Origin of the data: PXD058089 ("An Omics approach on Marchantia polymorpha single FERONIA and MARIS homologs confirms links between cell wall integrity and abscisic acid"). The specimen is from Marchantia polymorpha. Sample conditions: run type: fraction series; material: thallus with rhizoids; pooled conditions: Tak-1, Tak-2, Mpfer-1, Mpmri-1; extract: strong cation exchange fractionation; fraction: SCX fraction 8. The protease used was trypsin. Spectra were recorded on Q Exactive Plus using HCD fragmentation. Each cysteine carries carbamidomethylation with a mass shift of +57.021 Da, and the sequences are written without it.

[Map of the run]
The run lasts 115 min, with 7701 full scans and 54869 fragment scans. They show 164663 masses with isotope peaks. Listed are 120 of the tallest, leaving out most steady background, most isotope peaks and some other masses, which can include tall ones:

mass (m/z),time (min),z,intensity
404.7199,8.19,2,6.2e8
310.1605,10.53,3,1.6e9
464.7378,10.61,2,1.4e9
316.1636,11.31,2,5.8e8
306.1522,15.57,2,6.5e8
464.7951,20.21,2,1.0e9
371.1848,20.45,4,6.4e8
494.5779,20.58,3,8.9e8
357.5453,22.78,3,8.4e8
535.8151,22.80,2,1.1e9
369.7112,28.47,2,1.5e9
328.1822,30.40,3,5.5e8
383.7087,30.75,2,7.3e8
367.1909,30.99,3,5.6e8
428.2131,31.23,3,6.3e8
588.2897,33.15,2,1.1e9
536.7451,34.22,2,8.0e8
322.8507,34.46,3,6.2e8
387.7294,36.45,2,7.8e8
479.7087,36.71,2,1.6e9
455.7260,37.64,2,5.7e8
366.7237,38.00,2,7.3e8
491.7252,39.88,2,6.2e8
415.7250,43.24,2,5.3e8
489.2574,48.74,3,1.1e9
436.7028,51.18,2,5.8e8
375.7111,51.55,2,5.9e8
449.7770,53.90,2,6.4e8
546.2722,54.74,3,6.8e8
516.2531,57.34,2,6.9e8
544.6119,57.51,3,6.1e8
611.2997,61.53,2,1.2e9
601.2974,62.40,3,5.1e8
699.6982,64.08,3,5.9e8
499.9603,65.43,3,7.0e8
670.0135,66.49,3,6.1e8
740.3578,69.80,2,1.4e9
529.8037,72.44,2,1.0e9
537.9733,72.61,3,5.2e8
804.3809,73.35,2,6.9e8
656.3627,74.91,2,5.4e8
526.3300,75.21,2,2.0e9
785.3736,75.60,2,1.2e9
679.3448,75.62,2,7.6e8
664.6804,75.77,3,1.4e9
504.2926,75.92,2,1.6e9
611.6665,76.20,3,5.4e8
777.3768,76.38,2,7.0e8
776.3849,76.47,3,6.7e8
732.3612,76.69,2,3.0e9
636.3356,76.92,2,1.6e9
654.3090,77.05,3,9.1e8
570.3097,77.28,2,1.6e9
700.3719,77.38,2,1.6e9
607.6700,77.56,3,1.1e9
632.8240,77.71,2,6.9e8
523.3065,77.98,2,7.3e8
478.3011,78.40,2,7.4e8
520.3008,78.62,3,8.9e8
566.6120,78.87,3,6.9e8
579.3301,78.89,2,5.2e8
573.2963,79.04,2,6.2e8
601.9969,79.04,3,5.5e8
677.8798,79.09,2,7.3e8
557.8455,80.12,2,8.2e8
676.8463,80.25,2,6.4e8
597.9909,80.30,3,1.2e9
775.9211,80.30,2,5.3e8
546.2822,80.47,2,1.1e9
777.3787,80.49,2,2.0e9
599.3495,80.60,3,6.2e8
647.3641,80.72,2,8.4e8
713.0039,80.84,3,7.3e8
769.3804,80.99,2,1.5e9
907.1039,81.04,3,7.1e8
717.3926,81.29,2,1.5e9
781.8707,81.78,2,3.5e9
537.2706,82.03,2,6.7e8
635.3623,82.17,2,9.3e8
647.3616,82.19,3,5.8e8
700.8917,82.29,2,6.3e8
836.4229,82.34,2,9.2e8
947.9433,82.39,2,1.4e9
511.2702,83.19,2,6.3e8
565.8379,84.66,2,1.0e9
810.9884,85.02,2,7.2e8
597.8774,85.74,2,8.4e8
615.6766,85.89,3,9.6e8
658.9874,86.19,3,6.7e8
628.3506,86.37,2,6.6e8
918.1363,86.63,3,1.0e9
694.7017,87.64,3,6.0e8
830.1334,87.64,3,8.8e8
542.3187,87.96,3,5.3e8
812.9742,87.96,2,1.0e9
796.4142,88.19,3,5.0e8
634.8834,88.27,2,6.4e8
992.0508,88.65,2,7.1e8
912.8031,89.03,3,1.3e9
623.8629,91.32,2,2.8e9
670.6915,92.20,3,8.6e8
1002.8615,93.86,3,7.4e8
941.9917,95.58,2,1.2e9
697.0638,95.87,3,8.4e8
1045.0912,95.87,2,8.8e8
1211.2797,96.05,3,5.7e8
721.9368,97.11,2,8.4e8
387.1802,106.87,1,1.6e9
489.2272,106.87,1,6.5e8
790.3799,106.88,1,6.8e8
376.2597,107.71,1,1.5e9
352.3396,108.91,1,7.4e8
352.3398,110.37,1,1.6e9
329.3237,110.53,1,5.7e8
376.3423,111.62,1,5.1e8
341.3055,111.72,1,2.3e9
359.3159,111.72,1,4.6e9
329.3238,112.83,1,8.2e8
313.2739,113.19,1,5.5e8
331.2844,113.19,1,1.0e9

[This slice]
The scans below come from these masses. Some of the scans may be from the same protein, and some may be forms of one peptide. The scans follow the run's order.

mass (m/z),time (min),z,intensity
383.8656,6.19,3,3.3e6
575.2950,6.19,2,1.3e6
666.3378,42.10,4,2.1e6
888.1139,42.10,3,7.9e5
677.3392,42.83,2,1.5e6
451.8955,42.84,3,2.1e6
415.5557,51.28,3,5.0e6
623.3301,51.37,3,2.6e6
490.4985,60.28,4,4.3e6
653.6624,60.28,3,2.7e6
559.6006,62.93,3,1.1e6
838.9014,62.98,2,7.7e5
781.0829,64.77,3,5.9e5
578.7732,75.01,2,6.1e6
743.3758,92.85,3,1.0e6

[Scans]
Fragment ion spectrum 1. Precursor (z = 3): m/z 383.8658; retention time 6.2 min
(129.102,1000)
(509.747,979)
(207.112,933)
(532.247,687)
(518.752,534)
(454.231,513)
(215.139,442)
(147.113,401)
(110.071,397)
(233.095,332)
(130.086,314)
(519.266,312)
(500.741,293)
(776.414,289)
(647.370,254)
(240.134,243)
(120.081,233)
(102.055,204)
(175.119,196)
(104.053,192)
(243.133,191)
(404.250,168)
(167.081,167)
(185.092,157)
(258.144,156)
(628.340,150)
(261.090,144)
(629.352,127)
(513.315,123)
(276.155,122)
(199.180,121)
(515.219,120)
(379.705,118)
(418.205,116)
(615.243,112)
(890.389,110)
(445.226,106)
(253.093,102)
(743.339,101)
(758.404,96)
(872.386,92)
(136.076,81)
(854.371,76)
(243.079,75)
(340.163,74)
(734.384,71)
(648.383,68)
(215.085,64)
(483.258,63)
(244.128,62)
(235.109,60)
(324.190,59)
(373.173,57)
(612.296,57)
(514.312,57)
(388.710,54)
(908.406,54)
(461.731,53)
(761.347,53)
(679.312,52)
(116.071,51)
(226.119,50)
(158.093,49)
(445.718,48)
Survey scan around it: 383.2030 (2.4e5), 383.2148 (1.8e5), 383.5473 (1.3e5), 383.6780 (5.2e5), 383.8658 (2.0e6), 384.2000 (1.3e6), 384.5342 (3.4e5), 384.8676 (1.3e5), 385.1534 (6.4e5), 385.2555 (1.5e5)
Assignments: 102.06: imm E, 104.05: imm M, 129.10: y1-H2O, 130.09: y1-NH3, 147.11: y1, 215.14: a2, 233.10: int(EM-CO), 243.08: int(EM-H2O), 243.13: b2, 244.13: int(KD), 258.14: y2-H2O, 261.09: int(EM), 276.16: y2, 324.19: y5²⁺, 373.17: int(EKD), 379.71: y6-H2O²⁺, 388.71: y6²⁺, 404.25: y3, 445.23: y7-H2O²⁺, 445.72: y7-NH3²⁺, 454.23: y7²⁺, 509.75: y8-H2O²⁺, 518.75: y8²⁺, 647.37: y5, 758.40: y6-H2O, 776.41: y6
Peptide candidates:
1. IEMEKDKEK (prob. 99%)
Protein: non-specific serine/threonine protein kinase (AXG93_3444s1000, A0A176VZE2)

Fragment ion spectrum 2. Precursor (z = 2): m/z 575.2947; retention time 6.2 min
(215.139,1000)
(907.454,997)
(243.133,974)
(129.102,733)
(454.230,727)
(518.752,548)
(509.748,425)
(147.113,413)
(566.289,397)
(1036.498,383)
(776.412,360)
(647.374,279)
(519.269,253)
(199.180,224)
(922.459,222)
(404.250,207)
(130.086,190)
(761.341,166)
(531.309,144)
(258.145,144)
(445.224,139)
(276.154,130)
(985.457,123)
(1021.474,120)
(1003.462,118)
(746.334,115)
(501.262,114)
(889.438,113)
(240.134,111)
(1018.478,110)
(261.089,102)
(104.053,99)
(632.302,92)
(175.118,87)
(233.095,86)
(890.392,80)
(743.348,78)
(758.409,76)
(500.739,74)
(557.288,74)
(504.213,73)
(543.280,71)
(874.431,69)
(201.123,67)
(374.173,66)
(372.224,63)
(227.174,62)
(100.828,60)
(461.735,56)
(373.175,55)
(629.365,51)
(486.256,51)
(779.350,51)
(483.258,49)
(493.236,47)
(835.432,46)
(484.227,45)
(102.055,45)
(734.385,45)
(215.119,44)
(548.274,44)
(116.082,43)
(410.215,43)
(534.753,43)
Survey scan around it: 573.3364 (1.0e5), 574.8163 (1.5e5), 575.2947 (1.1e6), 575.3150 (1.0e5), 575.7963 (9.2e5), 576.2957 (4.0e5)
The same neutral mass as scan 1, in a different charge state and at about the same time. Shared peaks include scan 1's b2, y1, y2, y3, y5, y6, y7²⁺ and y8²⁺.
Assignments: 102.06: imm E, 104.05: imm M, 129.10: y1-H2O, 130.09: y1-NH3, 147.11: y1, 215.14: a2, 233.10: int(EM-CO), 243.13: b2, 258.15: y2-H2O, 261.09: int(EM), 276.15: y2, 372.22: int(KDK), 374.17: b3, 404.25: y3, 445.22: y7-H2O²⁺, 454.23: y7²⁺, 493.24: b8-H2O²⁺, 501.26: y4-H2O, 504.21: int(MEKD), 509.75: y8-H2O²⁺, 518.75: y8²⁺, 566.29: p-H2O²⁺, 629.37: y5-H2O, 647.37: y5, 746.33: b6, 758.41: y6-H2O, 776.41: y6, 874.43: b7, 889.44: y7-H2O, 907.45: y7, 985.46: b8-H2O, 1018.48: y8-H2O, 1036.50: y8
Peptide candidates:
1. IEMEKDKEK (prob. 99%)
Protein: non-specific serine/threonine protein kinase (AXG93_3444s1000, A0A176VZE2)

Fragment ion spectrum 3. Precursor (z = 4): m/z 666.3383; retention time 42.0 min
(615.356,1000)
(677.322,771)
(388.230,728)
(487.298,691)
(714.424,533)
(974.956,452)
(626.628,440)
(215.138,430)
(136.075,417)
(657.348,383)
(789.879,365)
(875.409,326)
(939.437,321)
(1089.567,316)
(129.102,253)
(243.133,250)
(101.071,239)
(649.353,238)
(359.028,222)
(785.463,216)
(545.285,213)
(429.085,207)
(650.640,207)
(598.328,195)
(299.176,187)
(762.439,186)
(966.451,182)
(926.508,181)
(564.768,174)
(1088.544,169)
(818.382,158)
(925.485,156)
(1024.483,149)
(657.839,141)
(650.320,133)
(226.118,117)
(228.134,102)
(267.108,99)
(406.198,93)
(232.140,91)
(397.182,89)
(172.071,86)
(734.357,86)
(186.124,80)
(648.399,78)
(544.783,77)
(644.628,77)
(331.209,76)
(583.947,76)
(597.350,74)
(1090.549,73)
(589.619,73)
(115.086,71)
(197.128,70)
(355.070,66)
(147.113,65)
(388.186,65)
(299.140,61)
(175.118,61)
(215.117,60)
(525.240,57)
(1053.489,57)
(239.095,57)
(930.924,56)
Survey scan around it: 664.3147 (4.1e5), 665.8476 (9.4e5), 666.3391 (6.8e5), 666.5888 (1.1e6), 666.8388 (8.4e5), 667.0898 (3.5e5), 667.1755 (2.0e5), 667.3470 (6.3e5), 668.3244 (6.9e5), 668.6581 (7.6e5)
Assignments: 101.07: imm Q, 172.07: int(GN), 175.12: y1, 186.12: b2, 226.12: int(PQ), 228.13: int(VQ), 232.14: y2, 331.21: y3, 388.23: y4, 397.18: int(PQGN), 487.30: y5, 525.24: int(PQGNQ), 564.77: b10²⁺, 583.95: b16³⁺, 598.33: y6-NH3, 615.36: y6, 626.63: b17³⁺, 677.32: b12²⁺, 714.42: y7, 785.46: y8, 789.88: b14²⁺, 818.38: b15²⁺, 875.41: b16²⁺, 930.92: b17-NH3²⁺, 939.44: b17²⁺, 966.45: b18-NH3²⁺, 974.96: b18²⁺, 1024.48: b19²⁺
Peptide candidates:
1. GKDEQEEGVRPQPQGNQAVQVGVGR (prob. 99%)
Protein: non-specific serine/threonine protein kinase (AXG93_3444s1000, A0A176VZE2)

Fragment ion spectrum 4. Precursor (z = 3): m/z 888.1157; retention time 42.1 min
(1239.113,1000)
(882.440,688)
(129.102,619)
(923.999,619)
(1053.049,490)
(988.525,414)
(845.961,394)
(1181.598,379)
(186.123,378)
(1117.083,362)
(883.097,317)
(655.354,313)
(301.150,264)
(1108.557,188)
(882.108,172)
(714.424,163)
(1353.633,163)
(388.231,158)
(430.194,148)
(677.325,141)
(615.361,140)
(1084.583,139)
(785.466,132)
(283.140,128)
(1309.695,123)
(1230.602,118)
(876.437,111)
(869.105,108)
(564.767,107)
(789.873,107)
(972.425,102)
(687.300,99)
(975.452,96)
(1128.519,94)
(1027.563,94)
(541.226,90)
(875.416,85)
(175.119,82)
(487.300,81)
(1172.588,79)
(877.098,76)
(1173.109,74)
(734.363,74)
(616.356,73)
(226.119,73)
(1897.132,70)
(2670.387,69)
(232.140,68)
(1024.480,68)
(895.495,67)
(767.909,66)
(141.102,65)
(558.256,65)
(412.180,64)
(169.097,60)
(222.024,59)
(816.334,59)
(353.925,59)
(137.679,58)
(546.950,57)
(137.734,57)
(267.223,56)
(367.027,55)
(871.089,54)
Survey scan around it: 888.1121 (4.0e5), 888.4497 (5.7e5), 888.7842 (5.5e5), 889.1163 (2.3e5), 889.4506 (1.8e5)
The same neutral mass as scan 3, at another charge and at about the same time. Shared peaks include scan 3's b19²⁺, y1, y2, y4, y5, y6, y7 and y8.
Assignments: 169.10: b2-NH3, 175.12: y1, 186.12: b2, 226.12: int(PQ), 232.14: y2, 283.14: b3-H2O, 301.15: b3, 388.23: y4, 412.18: b4-H2O, 430.19: b4, 487.30: y5, 541.23: b5-NH3, 558.26: b5, 564.77: b10²⁺, 615.36: y6, 655.35: y13²⁺, 677.33: b12²⁺, 687.30: b6, 714.42: y7, 767.91: y15²⁺, 785.47: y8, 789.87: b14²⁺, 816.33: b7, 845.96: y16²⁺, 869.11: y24³⁺, 875.42: b16²⁺, 882.11: p-H2O³⁺, 882.44: p-NH3³⁺, 895.50: y17²⁺, 924.00: y18²⁺, 972.43: b9, 988.53: y19²⁺, 1024.48: b19²⁺, 1027.56: y10, 1053.05: y20²⁺, 1084.58: y11, 1108.56: y21-NH3²⁺, 1117.08: y21²⁺, 1128.52: b10, 1172.59: y22-H2O²⁺, 1181.60: y22²⁺, 1230.60: y23-NH3²⁺, 1239.11: y23²⁺, 1309.70: y13, 1353.63: b12
Peptide candidates:
1. GKDEQEEGVRPQPQGNQAVQVGVGR (prob. 99%)
Protein: non-specific serine/threonine protein kinase (AXG93_3444s1000, A0A176VZE2)

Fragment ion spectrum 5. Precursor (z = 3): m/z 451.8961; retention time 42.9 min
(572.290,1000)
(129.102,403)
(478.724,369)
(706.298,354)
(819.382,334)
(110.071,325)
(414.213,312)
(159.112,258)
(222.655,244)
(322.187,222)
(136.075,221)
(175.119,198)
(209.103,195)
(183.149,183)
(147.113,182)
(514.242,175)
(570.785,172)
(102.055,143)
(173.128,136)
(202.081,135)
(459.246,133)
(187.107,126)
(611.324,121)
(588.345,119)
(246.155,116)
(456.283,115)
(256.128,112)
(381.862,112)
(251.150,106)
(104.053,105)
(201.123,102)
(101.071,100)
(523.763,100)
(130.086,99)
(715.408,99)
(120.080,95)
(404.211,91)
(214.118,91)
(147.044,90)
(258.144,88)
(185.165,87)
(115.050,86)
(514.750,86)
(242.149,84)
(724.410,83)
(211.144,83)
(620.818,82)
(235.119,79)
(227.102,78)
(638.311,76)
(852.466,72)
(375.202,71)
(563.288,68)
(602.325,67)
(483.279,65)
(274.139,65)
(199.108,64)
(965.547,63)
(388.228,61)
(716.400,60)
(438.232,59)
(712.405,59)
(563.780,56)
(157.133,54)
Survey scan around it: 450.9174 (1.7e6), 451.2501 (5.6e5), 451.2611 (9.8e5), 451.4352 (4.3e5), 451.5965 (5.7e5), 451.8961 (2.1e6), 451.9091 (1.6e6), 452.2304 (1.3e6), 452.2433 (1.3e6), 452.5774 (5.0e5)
Assignments: 102.06: imm E, 110.07: imm H, 115.05: b2, 175.12: y1, 214.12: b3, 246.16: y2, 322.19: int(IAH), 375.20: y3, 478.72: y8²⁺, 514.24: y9²⁺, 570.79: y10²⁺, 706.30: y6, 819.38: y7
Peptide candidates:
1. GGVIAHLSEDEAR (prob. 99%)
Protein: Elongator complex protein 3 (AXG93_3309s1260, A0A176W4J5)

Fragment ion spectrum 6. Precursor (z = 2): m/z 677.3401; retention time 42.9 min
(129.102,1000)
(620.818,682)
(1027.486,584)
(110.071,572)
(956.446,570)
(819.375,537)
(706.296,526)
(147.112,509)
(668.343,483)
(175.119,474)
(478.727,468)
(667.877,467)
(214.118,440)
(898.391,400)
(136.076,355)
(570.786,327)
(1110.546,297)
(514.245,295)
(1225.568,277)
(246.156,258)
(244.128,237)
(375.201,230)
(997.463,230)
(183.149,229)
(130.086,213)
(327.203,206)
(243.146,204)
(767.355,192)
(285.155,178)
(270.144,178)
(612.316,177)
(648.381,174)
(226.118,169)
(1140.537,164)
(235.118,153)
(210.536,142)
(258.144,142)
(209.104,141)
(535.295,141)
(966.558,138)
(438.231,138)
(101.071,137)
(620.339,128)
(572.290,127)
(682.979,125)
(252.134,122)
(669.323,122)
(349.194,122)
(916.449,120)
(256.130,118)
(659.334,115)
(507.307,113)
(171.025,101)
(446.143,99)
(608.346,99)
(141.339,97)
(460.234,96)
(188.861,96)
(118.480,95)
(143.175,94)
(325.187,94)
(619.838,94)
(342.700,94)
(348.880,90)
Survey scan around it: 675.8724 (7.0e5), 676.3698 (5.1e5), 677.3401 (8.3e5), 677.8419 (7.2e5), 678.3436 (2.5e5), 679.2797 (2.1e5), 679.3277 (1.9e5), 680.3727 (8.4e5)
The same neutral mass as scan 5, in a different charge state and at about the same time. Shared peaks include scan 5's y1, y2, y3, y6, y7, y8²⁺, y9²⁺ and y10²⁺.
Assignments: 110.07: imm H, 175.12: y1, 214.12: b3, 246.16: y2, 327.20: b4, 375.20: y3, 478.73: y8²⁺, 507.31: a6, 514.25: y9²⁺, 535.30: b6, 570.79: y10²⁺, 648.38: b7, 668.34: p-H2O²⁺, 706.30: y6, 819.38: y7, 956.45: y8, 1027.49: y9
Peptide candidates:
1. GGVIAHLSEDEAR (prob. 99%)
Protein: Elongator complex protein 3 (AXG93_3309s1260, A0A176W4J5)

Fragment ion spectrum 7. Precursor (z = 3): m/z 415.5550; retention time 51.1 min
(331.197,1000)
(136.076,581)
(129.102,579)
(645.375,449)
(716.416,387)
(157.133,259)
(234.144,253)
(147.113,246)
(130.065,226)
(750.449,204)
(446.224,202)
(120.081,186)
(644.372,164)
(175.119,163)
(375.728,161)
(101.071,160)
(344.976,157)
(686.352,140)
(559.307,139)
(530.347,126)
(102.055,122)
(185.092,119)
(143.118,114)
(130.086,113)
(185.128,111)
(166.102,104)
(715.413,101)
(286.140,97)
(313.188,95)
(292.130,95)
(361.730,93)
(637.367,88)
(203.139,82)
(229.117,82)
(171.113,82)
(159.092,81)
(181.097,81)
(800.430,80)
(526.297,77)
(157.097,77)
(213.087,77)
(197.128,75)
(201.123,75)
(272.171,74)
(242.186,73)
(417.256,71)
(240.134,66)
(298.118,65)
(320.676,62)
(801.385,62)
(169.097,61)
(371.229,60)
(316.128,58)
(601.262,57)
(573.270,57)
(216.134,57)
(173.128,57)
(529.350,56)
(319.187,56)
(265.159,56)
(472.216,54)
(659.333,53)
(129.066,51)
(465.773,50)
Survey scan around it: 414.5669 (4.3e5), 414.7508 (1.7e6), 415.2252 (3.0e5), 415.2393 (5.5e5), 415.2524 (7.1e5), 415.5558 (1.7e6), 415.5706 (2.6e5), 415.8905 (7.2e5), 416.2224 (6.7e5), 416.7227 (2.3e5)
Assignments: 102.06: imm E, 129.10: y1-H2O, 130.09: y1-NH3, 147.11: y1, 157.10: y3-H2O²⁺, 159.09: imm W, 166.10: y3²⁺, 216.13: y2-H2O, 234.14: y2, 242.19: b2, 313.19: y3-H2O, 331.20: y3, 371.23: b3, 446.22: y4, 559.31: y5, 573.27: int(KEWE), 686.35: b5
Peptide candidates:
1. LKEWEIDPSK (prob. 99%)
Protein: non-specific serine/threonine protein kinase (AXG93_3444s1000, A0A176VZE2)

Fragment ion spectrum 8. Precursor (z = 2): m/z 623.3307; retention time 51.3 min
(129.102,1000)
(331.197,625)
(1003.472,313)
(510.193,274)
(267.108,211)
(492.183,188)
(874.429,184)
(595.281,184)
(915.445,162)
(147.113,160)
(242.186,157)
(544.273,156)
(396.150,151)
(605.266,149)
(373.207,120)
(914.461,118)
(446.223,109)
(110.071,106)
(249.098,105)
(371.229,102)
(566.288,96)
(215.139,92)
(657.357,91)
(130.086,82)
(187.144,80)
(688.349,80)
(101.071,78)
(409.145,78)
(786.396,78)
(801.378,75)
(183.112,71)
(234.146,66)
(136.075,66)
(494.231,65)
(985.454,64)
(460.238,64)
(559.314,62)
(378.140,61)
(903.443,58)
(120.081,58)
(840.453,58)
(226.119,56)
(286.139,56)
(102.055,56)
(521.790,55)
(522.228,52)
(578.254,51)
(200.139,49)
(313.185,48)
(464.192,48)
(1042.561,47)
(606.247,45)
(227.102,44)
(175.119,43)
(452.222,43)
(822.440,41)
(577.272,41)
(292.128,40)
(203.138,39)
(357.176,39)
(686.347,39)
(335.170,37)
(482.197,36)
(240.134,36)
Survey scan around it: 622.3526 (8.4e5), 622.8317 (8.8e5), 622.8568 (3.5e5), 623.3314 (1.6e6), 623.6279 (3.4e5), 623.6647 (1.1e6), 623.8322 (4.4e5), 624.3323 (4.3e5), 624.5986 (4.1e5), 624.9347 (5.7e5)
Assignments: 102.06: imm E, 129.10: y1-H2O, 130.09: y1-NH3, 147.11: y1, 234.15: y2, 242.19: b2, 313.19: y3-H2O, 331.20: y3, 335.17: b5-NH3²⁺, 371.23: b3, 446.22: y4, 559.31: y5, 566.29: y9²⁺, 686.35: b5, 688.35: y6, 874.43: y7, 914.46: b7, 985.45: y8-H2O, 1003.47: y8
Peptide candidates:
1. LKEWEIDPSK picked at isotope +1 (prob. 99%)
Protein: non-specific serine/threonine protein kinase (AXG93_3444s1000, A0A176VZE2)

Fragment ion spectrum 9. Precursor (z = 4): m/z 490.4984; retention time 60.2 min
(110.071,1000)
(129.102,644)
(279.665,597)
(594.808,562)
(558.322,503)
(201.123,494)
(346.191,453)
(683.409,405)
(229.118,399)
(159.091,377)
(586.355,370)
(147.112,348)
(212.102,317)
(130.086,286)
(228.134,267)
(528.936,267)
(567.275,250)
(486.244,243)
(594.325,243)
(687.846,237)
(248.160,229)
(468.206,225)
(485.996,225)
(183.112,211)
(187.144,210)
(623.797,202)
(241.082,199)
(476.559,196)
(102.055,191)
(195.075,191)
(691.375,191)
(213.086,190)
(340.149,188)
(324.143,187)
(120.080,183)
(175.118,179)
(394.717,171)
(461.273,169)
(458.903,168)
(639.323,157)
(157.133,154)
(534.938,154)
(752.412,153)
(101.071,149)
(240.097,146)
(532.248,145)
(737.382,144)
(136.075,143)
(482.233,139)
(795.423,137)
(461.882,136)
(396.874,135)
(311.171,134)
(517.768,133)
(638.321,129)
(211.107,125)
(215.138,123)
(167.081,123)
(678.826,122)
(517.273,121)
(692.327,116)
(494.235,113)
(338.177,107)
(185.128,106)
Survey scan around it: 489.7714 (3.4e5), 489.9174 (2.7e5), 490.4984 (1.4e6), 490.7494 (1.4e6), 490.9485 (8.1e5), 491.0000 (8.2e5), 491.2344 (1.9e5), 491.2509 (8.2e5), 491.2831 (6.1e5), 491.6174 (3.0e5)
Assignments: 101.07: a1, 102.06: imm E, 110.07: imm H, 129.10: y1-H2O, 130.09: y1-NH3, 147.11: y1, 159.09: imm W, 183.11: int(VT-H2O), 201.12: int(VT), 211.11: int(EV-H2O), 212.10: int(PN), 229.12: int(EV), 240.10: b2-H2O, 241.08: b2-NH3, 248.16: y2, 279.67: y5²⁺, 311.17: int(PNV), 324.14: int(WH), 340.15: b3-NH3, 396.87: y10³⁺, 458.90: y11³⁺, 461.27: y4, 468.21: b4-H2O, 486.00: p-H2O⁴⁺, 486.24: p-NH3⁴⁺, 494.24: int(HQLD), 517.27: y9-H2O²⁺, 517.77: y9-NH3²⁺, 534.94: y13³⁺, 558.32: y5, 567.28: b5-H2O, 594.81: y10²⁺, 623.80: b10-H2O²⁺, 687.85: y11²⁺, 692.33: b11-H2O²⁺, 737.38: y12²⁺
Peptide candidates:
1. QEVEVWHQLDHPNVTK (prob. 99%)
Protein: non-specific serine/threonine protein kinase (AXG93_3444s1000, A0A176VZE2)

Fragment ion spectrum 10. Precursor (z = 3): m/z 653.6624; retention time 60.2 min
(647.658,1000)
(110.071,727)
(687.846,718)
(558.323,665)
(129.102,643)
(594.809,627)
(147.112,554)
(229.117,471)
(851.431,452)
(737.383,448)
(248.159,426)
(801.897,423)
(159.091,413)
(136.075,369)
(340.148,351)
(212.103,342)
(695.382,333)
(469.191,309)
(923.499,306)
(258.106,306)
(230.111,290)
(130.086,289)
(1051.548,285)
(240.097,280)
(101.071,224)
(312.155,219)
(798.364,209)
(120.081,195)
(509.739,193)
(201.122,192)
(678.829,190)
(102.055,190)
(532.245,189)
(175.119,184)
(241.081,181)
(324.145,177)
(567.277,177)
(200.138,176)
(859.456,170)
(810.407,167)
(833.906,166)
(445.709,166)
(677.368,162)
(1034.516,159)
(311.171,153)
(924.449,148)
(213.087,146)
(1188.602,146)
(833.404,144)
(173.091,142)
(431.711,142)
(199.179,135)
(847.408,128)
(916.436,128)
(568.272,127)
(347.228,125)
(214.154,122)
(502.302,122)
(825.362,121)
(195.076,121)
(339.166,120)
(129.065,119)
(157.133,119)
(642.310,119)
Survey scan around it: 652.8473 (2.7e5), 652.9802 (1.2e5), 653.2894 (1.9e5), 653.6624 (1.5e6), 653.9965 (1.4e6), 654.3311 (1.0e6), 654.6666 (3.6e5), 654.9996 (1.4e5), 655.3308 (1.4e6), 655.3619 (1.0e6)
The same neutral mass as scan 9, at another charge and at about the same time. Shared peaks include that scan's y1, y2, y5, y10²⁺, y11²⁺ and y12²⁺.
Assignments: 101.07: a1, 102.06: imm E, 110.07: imm H, 129.10: y1-H2O, 130.09: y1-NH3, 147.11: y1, 159.09: imm W, 201.12: int(VT), 212.10: int(PN), 229.12: int(EV), 230.11: a2, 240.10: b2-H2O, 241.08: b2-NH3, 248.16: y2, 258.11: b2, 311.17: int(PNV), 324.15: int(WH), 339.17: b3-H2O, 340.15: b3-NH3, 347.23: y3, 445.71: b7-H2O²⁺, 469.19: b4-NH3, 509.74: b8-H2O²⁺, 558.32: y5, 567.28: b5-H2O, 594.81: y10²⁺, 647.66: p-H2O³⁺, 677.37: y6-H2O, 687.85: y11²⁺, 695.38: y6, 737.38: y12²⁺, 798.36: b13-NH3²⁺, 801.90: y13²⁺, 810.41: y7, 847.41: b14-H2O²⁺, 851.43: y14²⁺, 923.50: y8, 1034.52: y9-NH3, 1051.55: y9, 1188.60: y10
Peptide candidates:
1. QEVEVWHQLDHPNVTK (prob. 99%)
Protein: non-specific serine/threonine protein kinase (AXG93_3444s1000, A0A176VZE2)

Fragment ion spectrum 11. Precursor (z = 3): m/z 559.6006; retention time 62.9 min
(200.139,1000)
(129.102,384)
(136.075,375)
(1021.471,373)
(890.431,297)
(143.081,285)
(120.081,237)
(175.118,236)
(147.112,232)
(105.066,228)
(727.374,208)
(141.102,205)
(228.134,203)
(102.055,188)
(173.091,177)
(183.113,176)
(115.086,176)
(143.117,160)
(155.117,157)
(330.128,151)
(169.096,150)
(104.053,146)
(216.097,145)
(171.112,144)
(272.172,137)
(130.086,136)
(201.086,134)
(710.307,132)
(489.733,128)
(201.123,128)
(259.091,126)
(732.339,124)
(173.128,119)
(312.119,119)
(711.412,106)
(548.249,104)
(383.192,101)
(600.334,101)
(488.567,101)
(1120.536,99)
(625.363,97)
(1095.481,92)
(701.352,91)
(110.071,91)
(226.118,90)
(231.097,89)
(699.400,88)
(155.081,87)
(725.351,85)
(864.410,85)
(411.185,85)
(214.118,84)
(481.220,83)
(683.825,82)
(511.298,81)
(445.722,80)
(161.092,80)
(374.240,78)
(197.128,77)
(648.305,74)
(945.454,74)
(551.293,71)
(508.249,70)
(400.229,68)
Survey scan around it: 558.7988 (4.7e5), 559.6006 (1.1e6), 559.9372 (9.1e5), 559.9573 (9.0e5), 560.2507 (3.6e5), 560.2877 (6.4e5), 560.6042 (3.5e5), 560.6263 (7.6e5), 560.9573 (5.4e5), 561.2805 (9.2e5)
Assignments: 102.06: imm E, 104.05: imm M, 110.07: imm H, 129.10: y1-H2O, 130.09: y1-NH3, 136.08: imm Y, 147.11: y1, 200.14: a2, 228.13: b2, 312.12: int(EEA-H2O), 330.13: int(EEA), 374.24: y4, 445.72: y8²⁺, 511.30: y5, 727.37: y7, 890.43: y8, 1021.47: y9, 1120.54: y10
Peptide candidates:
1. NIEEAVMYSEHGAVK (prob. 99%)
Protein: Elongator complex protein 3 (AXG93_3309s1260, A0A176W4J5)

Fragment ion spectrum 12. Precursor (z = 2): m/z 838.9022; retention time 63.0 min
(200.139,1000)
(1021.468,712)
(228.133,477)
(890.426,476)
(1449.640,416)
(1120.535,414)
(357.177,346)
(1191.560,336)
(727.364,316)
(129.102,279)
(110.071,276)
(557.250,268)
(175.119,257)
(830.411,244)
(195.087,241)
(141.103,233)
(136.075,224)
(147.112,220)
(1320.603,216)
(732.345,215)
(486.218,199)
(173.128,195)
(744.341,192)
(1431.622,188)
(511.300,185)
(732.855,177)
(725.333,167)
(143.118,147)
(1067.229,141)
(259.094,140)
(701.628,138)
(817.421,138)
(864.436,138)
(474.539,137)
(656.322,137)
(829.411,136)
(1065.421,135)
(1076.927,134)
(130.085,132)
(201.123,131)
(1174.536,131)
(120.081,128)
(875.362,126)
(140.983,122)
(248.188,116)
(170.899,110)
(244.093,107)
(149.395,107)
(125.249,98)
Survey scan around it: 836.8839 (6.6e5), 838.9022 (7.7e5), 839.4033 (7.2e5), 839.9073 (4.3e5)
The same neutral mass as scan 11, at another charge and at about the same time. Shared peaks include that scan's b2, y1, y5, y7, y8, y9 and y10.
Assignments: 110.07: imm H, 129.10: y1-H2O, 130.09: y1-NH3, 136.08: imm Y, 147.11: y1, 195.09: int(HG), 200.14: a2, 228.13: b2, 357.18: b3, 486.22: b4, 511.30: y5, 557.25: b5, 656.32: b6, 725.33: y13²⁺, 727.36: y7, 890.43: y8, 1021.47: y9, 1120.54: y10, 1174.54: y11-NH3, 1191.56: y11, 1320.60: y12, 1431.62: b13, 1449.64: y13
Peptide candidates:
1. NIEEAVMYSEHGAVK (prob. 99%)
Protein: Elongator complex protein 3 (AXG93_3309s1260, A0A176W4J5)

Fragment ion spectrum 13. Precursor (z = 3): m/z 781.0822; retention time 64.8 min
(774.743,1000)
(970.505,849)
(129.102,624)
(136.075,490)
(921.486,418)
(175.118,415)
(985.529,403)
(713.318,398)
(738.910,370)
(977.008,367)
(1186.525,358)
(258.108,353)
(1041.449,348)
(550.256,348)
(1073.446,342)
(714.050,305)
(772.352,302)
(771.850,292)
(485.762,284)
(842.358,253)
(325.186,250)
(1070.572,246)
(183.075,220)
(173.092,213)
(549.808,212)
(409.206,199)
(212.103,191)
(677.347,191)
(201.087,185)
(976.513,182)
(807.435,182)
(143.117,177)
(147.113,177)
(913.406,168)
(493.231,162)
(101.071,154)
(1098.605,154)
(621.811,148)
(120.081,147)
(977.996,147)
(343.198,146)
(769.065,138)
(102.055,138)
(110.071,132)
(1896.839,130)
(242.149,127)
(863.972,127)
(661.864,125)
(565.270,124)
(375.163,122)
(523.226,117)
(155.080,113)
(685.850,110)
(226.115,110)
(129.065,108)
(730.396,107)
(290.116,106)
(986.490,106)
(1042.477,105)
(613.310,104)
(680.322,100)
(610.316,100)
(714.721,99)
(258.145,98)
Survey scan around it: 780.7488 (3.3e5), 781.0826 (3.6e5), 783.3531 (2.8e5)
Assignments: 101.07: imm Q, 102.06: a1, 110.07: imm H, 129.07: int(AG), 173.09: a2, 175.12: y1, 183.08: b2-H2O, 201.09: b2, 242.15: int(IQ), 258.11: b3, 485.76: y8²⁺, 549.81: y9²⁺, 565.27: b10²⁺, 613.31: b11-NH3²⁺, 621.81: b11²⁺, 661.86: y11-NH3²⁺, 677.35: b12-NH3²⁺, 685.85: b12²⁺, 714.05: y18³⁺, 730.40: y12-NH3²⁺, 738.91: y12²⁺, 774.74: p-H2O³⁺, 807.44: y13²⁺, 863.97: y14²⁺, 921.49: y15²⁺, 970.51: y8, 976.51: y16-H2O²⁺, 977.01: y16-NH3²⁺, 985.53: y16²⁺, 1070.57: y18²⁺, 1098.61: y9
Peptide candidates:
1. EAGIQDIHHQIKPEEVELVR picked at isotope +1 (prob. 99%)
Protein: Elongator complex protein 3 (AXG93_3309s1260, A0A176W4J5)

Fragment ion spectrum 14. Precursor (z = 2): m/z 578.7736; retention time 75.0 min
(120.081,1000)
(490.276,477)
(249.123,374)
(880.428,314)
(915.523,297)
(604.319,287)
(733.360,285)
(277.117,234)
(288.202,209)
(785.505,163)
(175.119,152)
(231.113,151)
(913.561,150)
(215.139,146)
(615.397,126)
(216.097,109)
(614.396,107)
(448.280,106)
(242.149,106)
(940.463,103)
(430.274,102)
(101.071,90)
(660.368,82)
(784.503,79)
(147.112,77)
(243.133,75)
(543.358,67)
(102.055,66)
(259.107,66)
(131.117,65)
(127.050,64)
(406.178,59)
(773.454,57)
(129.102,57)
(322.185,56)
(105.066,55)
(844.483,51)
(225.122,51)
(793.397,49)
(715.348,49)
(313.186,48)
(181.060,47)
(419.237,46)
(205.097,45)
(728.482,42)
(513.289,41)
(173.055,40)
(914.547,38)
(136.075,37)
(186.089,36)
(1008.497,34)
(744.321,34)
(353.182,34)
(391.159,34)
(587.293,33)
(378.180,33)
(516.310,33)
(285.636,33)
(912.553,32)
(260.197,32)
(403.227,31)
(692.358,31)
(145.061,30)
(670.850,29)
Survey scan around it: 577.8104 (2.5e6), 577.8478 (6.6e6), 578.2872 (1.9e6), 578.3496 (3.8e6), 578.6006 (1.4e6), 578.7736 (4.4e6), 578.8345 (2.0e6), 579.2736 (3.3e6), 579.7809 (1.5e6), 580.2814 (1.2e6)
Assignments: 102.06: a1, 120.08: imm F, 175.12: y1, 249.12: a2, 259.11: b2-H2O, 277.12: b2, 322.19: y2, 391.16: int(FEN), 406.18: b3-H2O, 490.28: y4, 587.29: y5-NH3, 604.32: y5, 715.35: y6-H2O, 733.36: y6, 880.43: y7
Peptide candidates:
1. EFFENPAFR (prob. 99%)
Protein: Elongator complex protein 3 (AXG93_3309s1260, A0A176W4J5)

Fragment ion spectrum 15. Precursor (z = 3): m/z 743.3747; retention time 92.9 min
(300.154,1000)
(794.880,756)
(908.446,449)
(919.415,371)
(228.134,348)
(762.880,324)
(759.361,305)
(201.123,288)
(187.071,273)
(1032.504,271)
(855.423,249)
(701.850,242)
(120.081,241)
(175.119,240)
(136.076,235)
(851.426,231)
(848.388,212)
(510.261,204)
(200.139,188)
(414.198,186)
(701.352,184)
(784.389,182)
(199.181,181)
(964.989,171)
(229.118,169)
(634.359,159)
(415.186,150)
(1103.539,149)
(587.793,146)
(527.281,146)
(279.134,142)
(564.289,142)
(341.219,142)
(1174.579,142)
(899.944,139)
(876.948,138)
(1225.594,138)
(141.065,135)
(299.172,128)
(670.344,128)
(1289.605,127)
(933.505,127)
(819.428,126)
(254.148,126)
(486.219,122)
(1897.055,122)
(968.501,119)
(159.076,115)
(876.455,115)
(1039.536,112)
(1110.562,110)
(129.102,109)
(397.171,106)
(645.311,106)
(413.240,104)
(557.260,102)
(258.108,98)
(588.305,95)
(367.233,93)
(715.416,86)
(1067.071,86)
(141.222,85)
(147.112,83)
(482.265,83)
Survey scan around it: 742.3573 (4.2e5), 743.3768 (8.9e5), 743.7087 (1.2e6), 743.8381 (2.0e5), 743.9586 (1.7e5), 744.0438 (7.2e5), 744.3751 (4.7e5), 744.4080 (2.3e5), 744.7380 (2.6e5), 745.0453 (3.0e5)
Assignments: 120.08: imm F, 159.08: a2, 175.12: y1, 187.07: b2, 200.14: int(LN-CO), 201.12: int(DL-CO), 228.13: int(LN), 229.12: int(DL), 258.11: int(DAA), 299.17: int(NLA), 300.15: b3, 341.22: int(LLN), 413.24: b4, 414.20: int(NLAD), 415.19: int(ADLD), 510.26: b5-NH3, 527.28: b5, 564.29: y4, 587.79: y10²⁺, 645.31: y11²⁺, 701.35: y5, 701.85: y12²⁺, 759.36: y13²⁺, 762.88: y14-CH4SO²⁺, 784.39: y6-CH4SO, 794.88: y14²⁺, 819.43: y15-CH4SO²⁺, 848.39: y6, 851.43: y15²⁺, 855.42: y7-CH4SO, 899.94: y16-NH3²⁺, 908.45: y16²⁺, 919.42: y7, 964.99: y17²⁺, 968.50: y8-CH4SO, 1032.50: y8, 1039.54: y9-CH4SO, 1103.54: y9, 1174.58: y10, 1289.61: y11
Peptide candidates:
1. ADLLNLADLDAALAM[+15.9949]HNQFR (prob. 99%)
Protein: non-specific serine/threonine protein kinase (AXG93_3444s1000, A0A176VZE2)

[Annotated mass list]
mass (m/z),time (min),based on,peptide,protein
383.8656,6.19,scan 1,IEMEKDKEK,non-specific serine/threonine protein kinase (A0A176VZE2)
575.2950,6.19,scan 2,IEMEKDKEK,non-specific serine/threonine protein kinase (A0A176VZE2)
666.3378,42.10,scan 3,GKDEQEEGVRPQPQGNQAVQVGVGR,non-specific serine/threonine protein kinase (A0A176VZE2)
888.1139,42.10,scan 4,GKDEQEEGVRPQPQGNQAVQVGVGR,non-specific serine/threonine protein kinase (A0A176VZE2)
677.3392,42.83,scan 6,GGVIAHLSEDEAR,Elongator complex protein 3 (A0A176W4J5)
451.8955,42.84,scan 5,GGVIAHLSEDEAR,Elongator complex protein 3 (A0A176W4J5)
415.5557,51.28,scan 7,LKEWEIDPSK,non-specific serine/threonine protein kinase (A0A176VZE2)
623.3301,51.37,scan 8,LKEWEIDPSK picked at isotope +1,non-specific serine/threonine protein kinase (A0A176VZE2)
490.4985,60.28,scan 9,QEVEVWHQLDHPNVTK,non-specific serine/threonine protein kinase (A0A176VZE2)
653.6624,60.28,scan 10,QEVEVWHQLDHPNVTK,non-specific serine/threonine protein kinase (A0A176VZE2)
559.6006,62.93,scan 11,NIEEAVMYSEHGAVK,Elongator complex protein 3 (A0A176W4J5)
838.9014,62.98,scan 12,NIEEAVMYSEHGAVK,Elongator complex protein 3 (A0A176W4J5)
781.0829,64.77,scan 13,EAGIQDIHHQIKPEEVELVR picked at isotope +1,Elongator complex protein 3 (A0A176W4J5)
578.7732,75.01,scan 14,EFFENPAFR,Elongator complex protein 3 (A0A176W4J5)
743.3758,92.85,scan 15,ADLLNLADLDAALAM[+15.9949]HNQFR,non-specific serine/threonine protein kinase (A0A176VZE2)

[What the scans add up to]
- Scans 1, 2, 3, 4, 7, 8, 9, 10 and 15: 5 peptides of non-specific serine/threonine protein kinase (AXG93_3444s1000, A0A176VZE2). These scans cover residues 159-183, 188-196, 251-270, 281-290 and 342-357 of its 599 residues.
- Scans 5, 6, 11, 12, 13 and 14: 4 peptides of Elongator complex protein 3 (AXG93_3309s1260, A0A176W4J5). These scans cover residues 30-42, 227-241, 330-338 and 432-451 of its 575 residues.